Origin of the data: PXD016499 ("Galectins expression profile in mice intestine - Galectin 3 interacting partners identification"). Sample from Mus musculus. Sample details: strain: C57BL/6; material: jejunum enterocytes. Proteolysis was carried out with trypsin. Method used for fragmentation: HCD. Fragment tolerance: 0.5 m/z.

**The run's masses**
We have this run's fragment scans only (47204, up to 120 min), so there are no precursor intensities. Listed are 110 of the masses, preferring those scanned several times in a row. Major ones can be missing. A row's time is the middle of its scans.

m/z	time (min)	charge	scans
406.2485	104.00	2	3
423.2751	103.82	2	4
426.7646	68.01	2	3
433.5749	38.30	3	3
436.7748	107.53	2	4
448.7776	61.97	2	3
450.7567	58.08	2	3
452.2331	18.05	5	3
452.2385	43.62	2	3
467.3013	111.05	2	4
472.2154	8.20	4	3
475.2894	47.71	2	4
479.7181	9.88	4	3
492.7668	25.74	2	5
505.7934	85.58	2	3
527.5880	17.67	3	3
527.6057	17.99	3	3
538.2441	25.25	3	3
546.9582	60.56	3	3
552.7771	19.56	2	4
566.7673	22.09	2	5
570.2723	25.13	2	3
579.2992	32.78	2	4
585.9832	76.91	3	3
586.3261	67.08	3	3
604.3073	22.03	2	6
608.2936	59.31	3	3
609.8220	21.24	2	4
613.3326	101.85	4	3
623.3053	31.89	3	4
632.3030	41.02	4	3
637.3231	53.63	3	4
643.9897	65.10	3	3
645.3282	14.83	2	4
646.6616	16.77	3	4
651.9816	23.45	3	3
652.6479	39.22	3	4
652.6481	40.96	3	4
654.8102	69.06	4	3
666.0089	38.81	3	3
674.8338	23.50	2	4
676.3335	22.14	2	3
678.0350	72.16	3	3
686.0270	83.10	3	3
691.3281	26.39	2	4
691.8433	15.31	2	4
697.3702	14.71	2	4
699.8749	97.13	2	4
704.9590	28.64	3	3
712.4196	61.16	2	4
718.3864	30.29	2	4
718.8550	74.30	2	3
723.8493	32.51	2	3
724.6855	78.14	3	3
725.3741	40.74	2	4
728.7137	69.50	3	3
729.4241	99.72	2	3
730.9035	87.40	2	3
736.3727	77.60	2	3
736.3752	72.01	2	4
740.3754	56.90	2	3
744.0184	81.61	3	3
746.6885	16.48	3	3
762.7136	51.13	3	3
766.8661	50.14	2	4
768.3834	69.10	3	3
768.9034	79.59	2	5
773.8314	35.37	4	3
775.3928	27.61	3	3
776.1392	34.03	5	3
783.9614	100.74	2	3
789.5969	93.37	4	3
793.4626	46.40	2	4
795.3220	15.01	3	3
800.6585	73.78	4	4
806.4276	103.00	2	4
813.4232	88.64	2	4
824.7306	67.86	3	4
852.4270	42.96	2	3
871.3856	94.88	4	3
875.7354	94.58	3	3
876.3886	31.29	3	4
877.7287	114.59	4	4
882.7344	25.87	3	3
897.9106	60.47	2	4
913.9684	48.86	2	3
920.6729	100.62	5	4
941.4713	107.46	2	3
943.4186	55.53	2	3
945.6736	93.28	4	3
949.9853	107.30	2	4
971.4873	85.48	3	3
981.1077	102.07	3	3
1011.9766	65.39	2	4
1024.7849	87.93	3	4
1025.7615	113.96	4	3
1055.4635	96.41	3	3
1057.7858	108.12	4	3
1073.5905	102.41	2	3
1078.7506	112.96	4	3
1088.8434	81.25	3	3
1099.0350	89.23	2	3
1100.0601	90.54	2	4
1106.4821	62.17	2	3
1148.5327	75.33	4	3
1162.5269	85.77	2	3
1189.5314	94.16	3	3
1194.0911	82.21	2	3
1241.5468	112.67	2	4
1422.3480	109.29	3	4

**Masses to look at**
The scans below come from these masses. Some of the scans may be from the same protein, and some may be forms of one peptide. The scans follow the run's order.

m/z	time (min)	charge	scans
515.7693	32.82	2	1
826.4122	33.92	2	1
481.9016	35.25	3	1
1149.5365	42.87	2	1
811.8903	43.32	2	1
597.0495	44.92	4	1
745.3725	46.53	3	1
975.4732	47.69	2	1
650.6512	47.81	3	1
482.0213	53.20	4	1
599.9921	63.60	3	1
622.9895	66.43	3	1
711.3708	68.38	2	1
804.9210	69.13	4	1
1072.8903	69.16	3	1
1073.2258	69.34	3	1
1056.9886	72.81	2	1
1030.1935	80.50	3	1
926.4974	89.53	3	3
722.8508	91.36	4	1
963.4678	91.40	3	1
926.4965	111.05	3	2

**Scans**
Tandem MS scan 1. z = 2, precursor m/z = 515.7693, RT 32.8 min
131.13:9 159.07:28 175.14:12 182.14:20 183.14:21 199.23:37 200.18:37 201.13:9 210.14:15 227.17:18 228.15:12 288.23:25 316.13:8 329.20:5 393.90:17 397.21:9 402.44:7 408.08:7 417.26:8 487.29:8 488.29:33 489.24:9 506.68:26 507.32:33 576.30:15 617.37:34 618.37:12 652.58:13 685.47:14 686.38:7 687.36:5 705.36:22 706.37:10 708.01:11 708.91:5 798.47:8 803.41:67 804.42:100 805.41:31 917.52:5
ID: QVWEAEIR
Reliability: secure, 99%
Source protein: E3 ubiquitin-protein ligase TRIM31 (Trim31, Q8R0K2)
Marked peaks:
y1	175.14
y2	288.23
y3	417.26
y4	488.29
y5	617.37
y6	803.41
y6^2	402.44
b2	228.15
b2-H2O	210.14
b3-NH3	397.21
a2	200.18
precursor-H2O^2	506.68
W immonium	159.07
y4 iso1	489.24
y5 iso1	618.37

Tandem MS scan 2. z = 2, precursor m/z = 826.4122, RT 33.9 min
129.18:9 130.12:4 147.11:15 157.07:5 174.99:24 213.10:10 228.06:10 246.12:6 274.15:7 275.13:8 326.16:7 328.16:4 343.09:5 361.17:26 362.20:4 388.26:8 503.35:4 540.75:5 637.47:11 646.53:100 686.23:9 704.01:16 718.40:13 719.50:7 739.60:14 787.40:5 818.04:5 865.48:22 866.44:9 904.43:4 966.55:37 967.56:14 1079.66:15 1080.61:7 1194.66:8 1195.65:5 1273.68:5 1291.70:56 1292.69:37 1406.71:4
ID: SSADPDLTFSQDLKK
Reliability: secure, 99%
Source protein: E3 ubiquitin-protein ligase TRIM31 (Trim31, Q8R0K2)
Marked peaks:
y2	275.13
y3	388.26
y4	503.35
y6	718.40
y7	865.48
y8	966.55
y9	1079.66
y10	1194.66
y11	1291.70
y11^2	646.53
y12	1406.71
y12^2	704.01
y13^2	739.60
b2	174.99
b3	246.12
b4	361.17
b7	686.23
b8	787.40
y1-H2O	129.18
y11-H2O	1273.68
y11-H2O^2	637.47
b2-H2O	157.07
b3-H2O	228.06
b4-H2O	343.09
y1 or a2	147.11
b4 iso1	362.20
y6 iso1	719.50
y7 iso1	866.44
y8 iso1	967.56
y9 iso1	1080.61
y10 iso1	1195.65
y11 iso1	1292.69

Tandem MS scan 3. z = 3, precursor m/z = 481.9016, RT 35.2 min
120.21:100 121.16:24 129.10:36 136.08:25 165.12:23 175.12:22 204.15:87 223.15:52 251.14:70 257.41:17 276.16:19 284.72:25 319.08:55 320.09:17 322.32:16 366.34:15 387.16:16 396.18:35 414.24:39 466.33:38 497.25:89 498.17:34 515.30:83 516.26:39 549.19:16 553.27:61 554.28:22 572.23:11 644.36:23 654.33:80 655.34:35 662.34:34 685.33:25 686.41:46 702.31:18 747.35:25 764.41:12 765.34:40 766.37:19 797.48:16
ID: HIYTFQTSFDGK
Reliability: secure, 99%
Source protein: E3 ubiquitin-protein ligase TRIM31 (Trim31, Q8R0K2)
Marked peaks:
y2	204.15
y3	319.08
y4	466.33
y5	553.27
y6	654.33
b2	251.14
b3	414.24
b4	515.30
b5	662.34
y1-H2O	129.10
y7-H2O	764.41
b4-H2O	497.25
b5-H2O	644.36
a2	223.15
b6-NH3^2 or b6-H2O^2	387.16
b6^2 or b3-H2O	396.18
F immonium	120.21
Y immonium	136.08
b4-H2O iso1	498.17
b4 iso1	516.26
y5 iso1	554.28
y6 iso1	655.34

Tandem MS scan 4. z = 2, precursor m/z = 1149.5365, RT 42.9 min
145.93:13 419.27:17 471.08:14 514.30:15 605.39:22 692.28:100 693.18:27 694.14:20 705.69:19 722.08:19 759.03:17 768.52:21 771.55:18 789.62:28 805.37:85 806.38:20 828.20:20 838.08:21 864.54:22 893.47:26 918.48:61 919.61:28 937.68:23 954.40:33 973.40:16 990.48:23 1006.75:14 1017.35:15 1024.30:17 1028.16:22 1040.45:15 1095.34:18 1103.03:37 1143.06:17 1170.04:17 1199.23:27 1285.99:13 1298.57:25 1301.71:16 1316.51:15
ID: NM[+15.9949]IIDRENQC[+47.9847]VIISGESGAGK
Reliability: outside chance, 35%
Source protein: Unconventional myosin-Ie (Myo1e, E9Q634), if the peptide is right
Marked peaks:
y5	419.27
y7	605.39
y8	692.28
y9	805.37
y10	918.48
y11	1017.35
y14^2	705.69
b4-NH3	471.08
y8 iso1	693.18
y9 iso1	806.38
y10 iso1	919.61

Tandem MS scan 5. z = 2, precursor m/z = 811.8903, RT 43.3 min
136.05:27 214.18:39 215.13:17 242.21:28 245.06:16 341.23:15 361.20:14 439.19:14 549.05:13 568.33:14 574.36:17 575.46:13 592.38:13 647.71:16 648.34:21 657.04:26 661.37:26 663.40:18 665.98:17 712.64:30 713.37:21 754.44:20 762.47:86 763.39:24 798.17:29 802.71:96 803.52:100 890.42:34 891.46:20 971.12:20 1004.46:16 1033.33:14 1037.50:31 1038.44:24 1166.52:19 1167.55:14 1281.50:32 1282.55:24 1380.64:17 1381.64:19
ID: QLVDEFQTSGGVGER picked at isotope +1
Reliability: uncertain, 45%
Next best: QLVDEFQ(deam)TSGGVGER (uncertain, 40%)
Deamidation and a 13C precursor both add about 1 Da.
Source protein: Carnitine O-acetyltransferase (Crat, P47934)
Marked peaks, assuming the first:
y3	361.20
y6	574.36
y7	661.37
y8	762.47
y9	890.42
y10	1037.50
y11	1166.52
y12	1281.50
y13	1380.64
b2	242.21
b3	341.23
b4-NH3	439.19
b5-NH3	568.33
a2	214.18
precursor-H2O^2	802.71
y8 iso1	763.39
y9 iso1	891.46
y10 iso1	1038.44
y11 iso1	1167.55
y12 iso1	1282.55

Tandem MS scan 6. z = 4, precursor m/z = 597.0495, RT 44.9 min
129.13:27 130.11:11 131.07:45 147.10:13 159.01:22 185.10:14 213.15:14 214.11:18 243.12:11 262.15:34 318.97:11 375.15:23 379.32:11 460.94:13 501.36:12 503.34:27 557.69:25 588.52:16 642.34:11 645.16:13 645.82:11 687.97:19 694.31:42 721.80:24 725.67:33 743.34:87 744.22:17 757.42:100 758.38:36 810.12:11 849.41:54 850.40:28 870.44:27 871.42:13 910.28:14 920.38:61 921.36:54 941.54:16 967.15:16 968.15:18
ID: SAFM(ox)NSLNKEEKESWSLLQK
Reliability: probable, 90%
Source protein: E3 ubiquitin-protein ligase TRIM31 (Trim31, Q8R0K2)
Marked peaks:
y1	147.10
y4	501.36
y5	588.52
y13^2	810.12
y15^2	910.28
y16^2	967.15
y16^3	645.16
y17^3	694.31
y18^3	743.34
y1-H2O	129.13
y6-NH3	757.42
a2	131.07
y6-NH3 iso1	758.38

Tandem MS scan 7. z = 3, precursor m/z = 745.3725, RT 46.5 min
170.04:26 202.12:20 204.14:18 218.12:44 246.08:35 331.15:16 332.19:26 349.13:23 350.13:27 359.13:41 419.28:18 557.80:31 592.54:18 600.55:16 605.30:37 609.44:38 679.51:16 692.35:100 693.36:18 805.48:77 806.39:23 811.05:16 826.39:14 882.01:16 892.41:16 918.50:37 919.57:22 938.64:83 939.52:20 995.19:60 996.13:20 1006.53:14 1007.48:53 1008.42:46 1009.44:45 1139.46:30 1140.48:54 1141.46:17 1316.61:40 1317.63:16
ID: NMIIDRENQCVIISGESGAGK
Reliability: probable, 90%
Source protein: Unconventional myosin-Ie (Myo1e, E9Q634)
Marked peaks:
y2	204.14
y4	332.19
y5	419.28
y7	605.30
y8	692.35
y9	805.48
y10	918.50
y17^2	882.01
y18^2	938.64
y19^2	995.19
b2	246.08
b3	359.13
b9^2	557.80
b10^2	609.44
b11	1316.61
b10-H2O^2	600.55
a2	218.12
a3	331.15
b19-H2O^2 or b19-NH3^2	1007.48
y8 iso1	693.36
y9 iso1	806.39
y10 iso1	919.57
b11 iso1	1317.63

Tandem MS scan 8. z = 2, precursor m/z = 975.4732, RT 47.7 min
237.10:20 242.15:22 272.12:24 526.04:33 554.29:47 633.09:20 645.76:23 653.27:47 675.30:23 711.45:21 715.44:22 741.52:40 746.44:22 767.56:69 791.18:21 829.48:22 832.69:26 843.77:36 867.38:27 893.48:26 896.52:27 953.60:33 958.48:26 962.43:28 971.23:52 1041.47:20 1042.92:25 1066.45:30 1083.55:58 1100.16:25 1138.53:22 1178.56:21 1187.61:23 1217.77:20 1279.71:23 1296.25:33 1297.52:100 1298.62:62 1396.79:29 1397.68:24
ID: SESIHVTLNVEQACYTR
Reliability: probable, 90%
Source protein: Unconventional myosin-Ie (Myo1e, E9Q634)
Marked peaks:
y6	741.52
y9	1083.55
y11	1297.52
y12	1396.79
y13^2	767.56
b5	554.29
b6	653.27
y10-H2O	1178.56
y11-H2O	1279.71
b8 or y15^2	867.38
y11 iso1	1298.62
y12 iso1	1397.68

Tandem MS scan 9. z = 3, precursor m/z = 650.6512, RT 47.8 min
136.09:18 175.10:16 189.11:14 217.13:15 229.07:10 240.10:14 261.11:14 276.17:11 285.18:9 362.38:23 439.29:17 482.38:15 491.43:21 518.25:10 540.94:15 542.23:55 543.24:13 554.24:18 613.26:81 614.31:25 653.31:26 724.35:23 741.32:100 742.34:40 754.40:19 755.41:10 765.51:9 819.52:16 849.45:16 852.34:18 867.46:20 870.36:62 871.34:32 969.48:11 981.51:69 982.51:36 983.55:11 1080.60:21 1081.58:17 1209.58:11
The same neutral mass as scan 8, in a different charge state and at about the same time. The peaks in common include that scan's b5, b6 and y6.
ID: SESIHVTLNVEQACYTR
Reliability: probable, 90%
Source protein: Unconventional myosin-Ie (Myo1e, E9Q634)
Marked peaks:
y1	175.10
y2	276.17
y3	439.29
y4	542.23
y5	613.26
y6	741.32
y7	870.36
y8	969.48
b2	217.13
b5	554.24
b6	653.31
b7	754.40
b9	981.51
b9^2	491.43
b10	1080.60
b10^2	540.94
b11	1209.58
y6-NH3	724.35
y7-H2O	852.34
b8-H2O	849.45
b9-H2O^2	482.38
a2	189.11
b8 or y15^2	867.46
Y immonium	136.09
y4 iso1	543.24
y5 iso1	614.31
y6 iso1	742.34
b7 iso1	755.41
y7 iso1	871.34
b9 iso1	982.51
b10 iso1	1081.58

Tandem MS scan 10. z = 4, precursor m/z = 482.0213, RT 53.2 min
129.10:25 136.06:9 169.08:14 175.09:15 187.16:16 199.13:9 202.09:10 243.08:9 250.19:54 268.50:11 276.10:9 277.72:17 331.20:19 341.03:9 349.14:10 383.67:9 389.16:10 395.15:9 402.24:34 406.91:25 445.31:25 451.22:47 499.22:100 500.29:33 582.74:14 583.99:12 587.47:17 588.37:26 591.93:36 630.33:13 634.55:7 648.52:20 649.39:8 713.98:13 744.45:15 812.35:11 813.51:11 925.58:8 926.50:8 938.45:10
ID: RKPSLDDLKELMPAVGR
Reliability: secure, 99%
Source protein: Probable E3 ubiquitin-protein ligase HERC4 (Herc4, Q6PAV2)
Marked peaks:
y1	175.09
y3	331.20
y4	402.24
y5	499.22
y5^2	250.19
y6	630.33
b6^2	349.14
b7	812.35
b7^2	406.91
b8	925.58
b10^2	591.93
b10^3	395.15
b11^2	648.52
b12^2	713.98
b4-H2O	451.22
a1	129.10
y5 iso1	500.29

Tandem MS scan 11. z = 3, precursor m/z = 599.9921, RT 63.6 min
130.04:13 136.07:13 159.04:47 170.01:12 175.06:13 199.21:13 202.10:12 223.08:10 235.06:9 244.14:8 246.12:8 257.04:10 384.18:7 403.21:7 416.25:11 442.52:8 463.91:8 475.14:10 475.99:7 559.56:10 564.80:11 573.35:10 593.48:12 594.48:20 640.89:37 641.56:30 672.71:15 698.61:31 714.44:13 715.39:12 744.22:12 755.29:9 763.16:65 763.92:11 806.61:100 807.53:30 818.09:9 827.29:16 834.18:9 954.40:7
ID: WSEDSRPLLGQLLQR
Reliability: secure, 99%
Source protein: Tyrosine-protein kinase STYK1 (Styk1, Q6J9G1)
Marked peaks:
y1	175.06
y3	416.25
y6	714.44
y7	827.29
y11^2	640.89
y12^2	698.61
y13^2	763.16
y14^2	806.61
b3	403.21
b6-NH3	744.22
b8-NH3	954.40
a2	246.12
W immonium	159.04

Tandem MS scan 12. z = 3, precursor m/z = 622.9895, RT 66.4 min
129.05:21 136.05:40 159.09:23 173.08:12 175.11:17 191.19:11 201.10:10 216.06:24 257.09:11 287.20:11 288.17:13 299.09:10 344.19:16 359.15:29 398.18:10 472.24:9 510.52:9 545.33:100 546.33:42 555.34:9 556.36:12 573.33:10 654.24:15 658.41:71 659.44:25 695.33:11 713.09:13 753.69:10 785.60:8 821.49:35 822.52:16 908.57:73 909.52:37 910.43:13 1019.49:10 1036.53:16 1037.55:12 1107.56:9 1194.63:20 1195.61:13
ID: GAQSQTVSAQSYIWALR picked at isotope +1
Reliability: secure, 99%
Source protein: E3 ubiquitin-protein ligase TRIM31 (Trim31, Q8R0K2)
Marked peaks:
y1	175.11
y2	288.17
y3	359.15
y4	545.33
y5	658.41
y6	821.49
y7	908.57
y8	1036.53
y9	1107.56
y10	1194.63
b2	129.05
b3	257.09
b4	344.19
b5	472.24
b6	573.33
b6^2	287.20
y8-NH3	1019.49
b6-H2O	555.34
b7-H2O	654.24
Y immonium	136.05
W immonium	159.09
y4 iso1	546.33
y5 iso1	659.44
y6 iso1	822.52
y7 iso1	909.52
y8 iso1	1037.55
y10 iso1	1195.61

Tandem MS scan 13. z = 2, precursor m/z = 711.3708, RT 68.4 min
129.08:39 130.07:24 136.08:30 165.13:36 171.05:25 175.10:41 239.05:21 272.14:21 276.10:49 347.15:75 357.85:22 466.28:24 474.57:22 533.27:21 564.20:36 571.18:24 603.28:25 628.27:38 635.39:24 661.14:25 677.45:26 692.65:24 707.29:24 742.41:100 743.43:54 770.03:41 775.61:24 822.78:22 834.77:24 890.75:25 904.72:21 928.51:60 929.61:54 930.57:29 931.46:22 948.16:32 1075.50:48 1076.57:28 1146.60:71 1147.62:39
ID: FQAFWGNSPIVR
Reliability: secure, 99%
Source protein: ATP-dependent RNA helicase homolog DQX1 (Dqx1, Q924H9)
Marked peaks:
y1	175.10
y7	742.41
y8	928.51
y9	1075.50
y10	1146.60
b2	276.10
b3	347.15
y4-H2O or a4	466.28
y7 iso1	743.43
y9 iso1	1076.57
y10 iso1	1147.62

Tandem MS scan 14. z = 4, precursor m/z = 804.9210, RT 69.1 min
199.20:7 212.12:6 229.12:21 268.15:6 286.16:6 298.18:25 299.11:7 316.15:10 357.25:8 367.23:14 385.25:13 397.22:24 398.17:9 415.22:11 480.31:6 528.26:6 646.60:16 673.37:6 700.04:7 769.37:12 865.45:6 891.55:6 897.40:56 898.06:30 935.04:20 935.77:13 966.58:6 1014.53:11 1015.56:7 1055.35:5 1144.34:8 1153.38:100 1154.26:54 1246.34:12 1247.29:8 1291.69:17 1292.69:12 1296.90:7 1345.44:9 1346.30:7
Against scan 2, this peptide measures about 1564.85 Da heavier. Shared peaks include scan 2's y7, y8, y11 and y11^2.
ID: NNSVLPTSVPVTLDKSSADPDLTFSQDLKK
Reliability: probable, 90%
Source protein: E3 ubiquitin-protein ligase TRIM31 (Trim31, Q8R0K2)
Marked peaks:
y7	865.45
y8	966.58
y11	1291.69
y11^2	646.60
y19^2	1055.35
y21^2	1153.38
y21^3	769.37
y23^2	1246.34
y24^2	1296.90
y25^2	1345.44
y25^3	897.40
y26^3	935.04
b2	229.12
b3	316.15
b4	415.22
b5	528.26
y21-H2O^2	1144.34
b2-NH3	212.12
b3-H2O	298.18
b4-H2O	397.22
y11 iso1	1292.69

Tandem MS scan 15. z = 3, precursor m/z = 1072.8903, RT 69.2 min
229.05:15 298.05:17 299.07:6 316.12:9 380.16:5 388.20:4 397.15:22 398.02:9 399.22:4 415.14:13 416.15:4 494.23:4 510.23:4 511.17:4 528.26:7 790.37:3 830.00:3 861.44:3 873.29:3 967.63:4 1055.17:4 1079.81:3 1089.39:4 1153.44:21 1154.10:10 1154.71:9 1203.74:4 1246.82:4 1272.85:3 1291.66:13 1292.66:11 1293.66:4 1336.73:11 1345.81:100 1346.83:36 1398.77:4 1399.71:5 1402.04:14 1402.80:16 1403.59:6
Same neutral mass as scan 14, in a different charge state and at about the same time. The peaks in common include scan 14's b2, b3, b4, b5, y11, y19^2 and y21^2.
ID: NNSVLPTSVPVTLDKSSADPDLTFSQDLKK
Reliability: probable, 90%
Source protein: E3 ubiquitin-protein ligase TRIM31 (Trim31, Q8R0K2)
Marked peaks:
y3	388.20
y11	1291.66
y19^2	1055.17
y21^2	1153.44
y26^2	1402.04
b2	229.05
b3	316.12
b4	415.14
b5	528.26
b3-H2O	298.05
b4-H2O	397.15
b5-H2O	510.23
b17-H2O^2	861.44
b4 iso1	416.15
y11 iso1	1292.66

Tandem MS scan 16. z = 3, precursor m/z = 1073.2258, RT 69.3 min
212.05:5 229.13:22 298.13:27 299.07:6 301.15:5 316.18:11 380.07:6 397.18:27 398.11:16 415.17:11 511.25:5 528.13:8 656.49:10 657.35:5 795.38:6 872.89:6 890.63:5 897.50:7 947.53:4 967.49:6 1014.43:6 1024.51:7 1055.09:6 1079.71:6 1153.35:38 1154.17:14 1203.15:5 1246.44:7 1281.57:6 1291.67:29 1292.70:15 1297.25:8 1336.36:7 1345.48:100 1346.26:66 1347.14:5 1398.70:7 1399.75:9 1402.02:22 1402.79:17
ID: NNSVLPTSVPVTLDKSSADPDLTFSQDLKK picked at isotope +1
Reliability: probable, 85%
Source protein: E3 ubiquitin-protein ligase TRIM31 (Trim31, Q8R0K2)
Marked peaks:
y9	1079.71
y11	1291.67
y16^2	890.63
y19^2	1055.09
y21^2	1153.35
y23^2	1246.44
y25^2	1345.48
y26^2	1402.02
b2	229.13
b4	415.17
b5	528.13
y25-H2O^2	1336.36
b2-NH3	212.05
b3-H2O	298.13
b4-H2O	397.18
b5-NH3	511.25
b8-H2O	795.38
b3 or y5^2	316.18
y11 iso1	1292.70

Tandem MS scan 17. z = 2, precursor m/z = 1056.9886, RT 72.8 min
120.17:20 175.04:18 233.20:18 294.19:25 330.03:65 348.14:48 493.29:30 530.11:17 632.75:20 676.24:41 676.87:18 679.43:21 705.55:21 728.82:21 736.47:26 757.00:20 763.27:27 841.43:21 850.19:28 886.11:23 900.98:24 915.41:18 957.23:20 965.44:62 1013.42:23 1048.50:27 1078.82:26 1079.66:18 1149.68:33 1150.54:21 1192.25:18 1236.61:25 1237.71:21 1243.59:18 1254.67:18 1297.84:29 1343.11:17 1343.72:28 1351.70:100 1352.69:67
ID: ISFLGDEDSALDNGGEAQFK
Reliability: secure, 99%
Source protein: Myotubularin-related protein 12 (Mtmr12, Q80TA6)
Marked peaks:
y2	294.19
y4	493.29
y6	679.43
y7	736.47
y8	850.19
y9	965.44
y11	1149.68
y12	1236.61
y13	1351.70
y13^2	676.24
y18^2	957.23
b3	348.14
b3-H2O	330.03
F immonium	120.17
y11 iso1	1150.54
y12 iso1	1237.71
y13 iso1	1352.69

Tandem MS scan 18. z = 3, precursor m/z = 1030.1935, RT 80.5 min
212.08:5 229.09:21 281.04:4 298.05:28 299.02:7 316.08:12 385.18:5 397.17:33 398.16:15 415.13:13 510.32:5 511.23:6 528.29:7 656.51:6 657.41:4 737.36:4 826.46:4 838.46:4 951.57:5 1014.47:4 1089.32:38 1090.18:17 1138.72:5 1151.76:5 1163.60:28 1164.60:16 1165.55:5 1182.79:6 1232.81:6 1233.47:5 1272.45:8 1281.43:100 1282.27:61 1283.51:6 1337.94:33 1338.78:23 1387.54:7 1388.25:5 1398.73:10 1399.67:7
Against scan 15, this peptide measures about 128.09 Da lighter. The peaks in common include that scan's b2, b3, b4 and b5. Moved by the same mass, divided by the ion's charge: scan 15's y11 to 1163.60 (y10 here), y21^2 to 1089.32 (y20^2 here), y26^2 to 1337.94 (y25^2 here).
ID: NNSVLPTSVPVTLDKSSADPDLTFSQDLK
Reliability: probable, 90%
Source protein: E3 ubiquitin-protein ligase TRIM31 (Trim31, Q8R0K2)
Marked peaks:
y6	737.36
y7	838.46
y8	951.57
y10	1163.60
y15^2	826.46
y20^2	1089.32
y21^2	1138.72
y23^2	1232.81
y24^2	1281.43
y25^2	1337.94
b2	229.09
b3	316.08
b4	415.13
b5	528.29
b2-NH3	212.08
b3-H2O	298.05
b4-H2O	397.17
b5-H2O	510.32
b5-NH3	511.23
y10 iso1	1164.60

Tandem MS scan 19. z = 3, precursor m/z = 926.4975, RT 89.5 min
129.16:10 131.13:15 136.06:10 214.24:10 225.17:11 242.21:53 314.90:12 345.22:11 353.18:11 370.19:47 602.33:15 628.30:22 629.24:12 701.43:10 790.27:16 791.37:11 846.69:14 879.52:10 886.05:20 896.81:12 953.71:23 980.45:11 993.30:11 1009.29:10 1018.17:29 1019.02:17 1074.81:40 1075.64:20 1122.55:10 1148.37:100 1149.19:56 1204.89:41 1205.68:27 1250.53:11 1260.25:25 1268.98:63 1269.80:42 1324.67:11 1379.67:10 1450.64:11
ID: LQQIFIELTLKAEQEEYVQEGIR
Reliability: secure, 99%
Source protein: Unconventional myosin-Ie (Myo1e, E9Q634) (or a close relative)
Marked peaks:
y3	345.22
y5	602.33
y6	701.43
y8	993.30
y9	1122.55
y10	1250.53
y11	1379.67
y12	1450.64
y13^2	790.27
y14^2	846.69
y15^2	896.81
y16^2	953.71
y17^2	1018.17
y18^2	1074.81
y19^2	1148.37
y20^2	1204.89
y21^2	1268.98
b2	242.21
b3	370.19
y17-H2O^2	1009.29
b2-NH3	225.17
b3-NH3	353.18
a2	214.24
Y immonium	136.06

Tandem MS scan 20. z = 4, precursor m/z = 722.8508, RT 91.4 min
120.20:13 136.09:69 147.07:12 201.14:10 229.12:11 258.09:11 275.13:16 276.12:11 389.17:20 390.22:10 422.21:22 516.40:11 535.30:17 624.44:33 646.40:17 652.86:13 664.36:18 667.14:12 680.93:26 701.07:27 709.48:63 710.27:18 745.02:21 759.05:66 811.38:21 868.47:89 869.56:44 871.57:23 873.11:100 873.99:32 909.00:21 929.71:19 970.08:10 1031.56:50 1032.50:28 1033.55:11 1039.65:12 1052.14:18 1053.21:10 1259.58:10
ID: AMEKDHEEYNIGVLDIYGFEIFQK
Reliability: secure, 99%
Source protein: Unconventional myosin-Ie (Myo1e, E9Q634)
Marked peaks:
y1	147.07
y2	275.13
y3	422.21
y4	535.30
y5	664.36
y6	811.38
y7	868.47
y8	1031.56
y8^2	516.40
y10	1259.58
b10^2	624.44
b11^2	680.93
b12^2	709.48
b13^2	759.05
b15^2	873.11
b16^2	929.71
b18^2	1039.65
y2-NH3	258.09
y5-H2O	646.40
F immonium	120.20
Y immonium	136.09
y7 iso1	869.56
y8 iso1	1032.50

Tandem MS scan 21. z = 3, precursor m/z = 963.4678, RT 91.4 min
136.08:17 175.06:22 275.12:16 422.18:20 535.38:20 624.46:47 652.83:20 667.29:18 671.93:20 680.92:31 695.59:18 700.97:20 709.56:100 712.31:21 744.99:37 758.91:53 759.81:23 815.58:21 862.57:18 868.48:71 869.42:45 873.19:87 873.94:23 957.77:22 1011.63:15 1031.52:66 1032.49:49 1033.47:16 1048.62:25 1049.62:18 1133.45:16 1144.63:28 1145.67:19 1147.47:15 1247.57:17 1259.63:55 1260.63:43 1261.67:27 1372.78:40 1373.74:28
The same neutral mass as scan 20, in a different charge state and at about the same time. Recurring here: that scan's b13^2, b15^2, y2, y3, y4, y7, y8 and y10.
ID: AMEKDHEEYNIGVLDIYGFEIFQK
Reliability: secure, 99%
Source protein: Unconventional myosin-Ie (Myo1e, E9Q634)
Marked peaks:
y2	275.12
y3	422.18
y4	535.38
y7	868.48
y8	1031.52
y9	1144.63
y10	1259.63
y11	1372.78
b6	712.31
b9	1133.45
b10	1247.57
b10^2	624.46
b11^2	680.92
b12^2	709.56
b13^2	758.91
b14^2	815.58
b15^2	873.19
b11-H2O^2	671.93
a2	175.06
precursor-H2O^3	957.77
Y immonium	136.08
y7 iso1	869.42
y8 iso1	1032.49
y9 iso1	1145.67
y10 iso1	1260.63
y11 iso1	1373.74

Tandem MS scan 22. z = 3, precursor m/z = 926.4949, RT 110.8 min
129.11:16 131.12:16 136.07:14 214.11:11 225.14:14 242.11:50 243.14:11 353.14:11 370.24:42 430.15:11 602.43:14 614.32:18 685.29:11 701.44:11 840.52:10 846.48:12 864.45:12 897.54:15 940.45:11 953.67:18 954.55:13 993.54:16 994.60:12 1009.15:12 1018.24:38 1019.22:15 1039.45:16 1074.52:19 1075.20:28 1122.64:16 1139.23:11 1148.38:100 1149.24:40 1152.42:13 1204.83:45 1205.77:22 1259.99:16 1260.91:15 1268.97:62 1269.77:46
Same precursor as scan 19, but 21 min later. Recurring here: that scan's y8, y9, y16^2, y17^2, y18^2, y19^2, y20^2 and y21^2.
ID: LQQIFIELTLKAEQEEYVQEGIR
Reliability: secure, 99%
Source protein: Unconventional myosin-Ie (Myo1e, E9Q634) (or a close relative)
Marked peaks:
y5	602.43
y6	701.44
y7	864.45
y8	993.54
y9	1122.64
y16^2	953.67
y17^2	1018.24
y18^2	1074.52
y19^2	1148.38
y20^2	1204.83
y21^2	1268.97
b2	242.11
b3	370.24
b17^2	1039.45
y17-H2O^2	1009.15
y19-H2O^2	1139.23
b2-NH3	225.14
b3-NH3	353.14
a2	214.11
Y immonium	136.07
y8 iso1	994.60

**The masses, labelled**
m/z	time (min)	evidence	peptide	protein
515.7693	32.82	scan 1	QVWEAEIR	Trim31
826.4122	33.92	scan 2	SSADPDLTFSQDLKK	Trim31
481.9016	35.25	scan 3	HIYTFQTSFDGK	Trim31
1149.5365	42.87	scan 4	NM[+15.9949]IIDRENQC[+47.9847]VIISGESGAGK (only a guess)	Myo1e, if the peptide is right
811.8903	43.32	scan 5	QLVDEFQTSGGVGER picked at isotope +1 (uncertain)	Crat
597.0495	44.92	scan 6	SAFM(ox)NSLNKEEKESWSLLQK	Trim31
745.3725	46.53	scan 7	NMIIDRENQCVIISGESGAGK	Myo1e
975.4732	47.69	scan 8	SESIHVTLNVEQACYTR	Myo1e
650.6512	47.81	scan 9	SESIHVTLNVEQACYTR	Myo1e
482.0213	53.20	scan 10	RKPSLDDLKELMPAVGR	Herc4
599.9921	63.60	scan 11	WSEDSRPLLGQLLQR	Styk1
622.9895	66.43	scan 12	GAQSQTVSAQSYIWALR picked at isotope +1	Trim31
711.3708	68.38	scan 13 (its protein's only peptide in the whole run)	FQAFWGNSPIVR	Dqx1 (rests on one peptide)
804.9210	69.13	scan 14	NNSVLPTSVPVTLDKSSADPDLTFSQDLKK	Trim31
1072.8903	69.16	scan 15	NNSVLPTSVPVTLDKSSADPDLTFSQDLKK	Trim31
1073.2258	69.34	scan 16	NNSVLPTSVPVTLDKSSADPDLTFSQDLKK picked at isotope +1	Trim31
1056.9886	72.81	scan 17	ISFLGDEDSALDNGGEAQFK	Mtmr12
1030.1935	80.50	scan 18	NNSVLPTSVPVTLDKSSADPDLTFSQDLK	Trim31
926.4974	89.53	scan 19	LQQIFIELTLKAEQEEYVQEGIR	Myo1e (or a close relative)
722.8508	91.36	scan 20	AMEKDHEEYNIGVLDIYGFEIFQK	Myo1e
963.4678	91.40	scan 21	AMEKDHEEYNIGVLDIYGFEIFQK	Myo1e
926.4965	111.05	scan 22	LQQIFIELTLKAEQEEYVQEGIR	Myo1e (or a close relative)

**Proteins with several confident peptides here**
- Scans 1, 2, 3, 6, 12, 14, 15, 16 and 18: 7 peptides of E3 ubiquitin-protein ligase TRIM31 (Trim31, Q8R0K2). These scans cover residues 305-354, 391-398, 416-432 and 478-489 of its 507 residues.
- Scans 7, 8, 9, 19, 20, 21 and 22: 4 peptides of Unconventional myosin-Ie (Myo1e, E9Q634). These scans cover residues 98-118, 336-352, 374-397 and 412-434 of its 1107 residues. 1 of the peptides could also come from a close relative. Scan 4 may belong here too.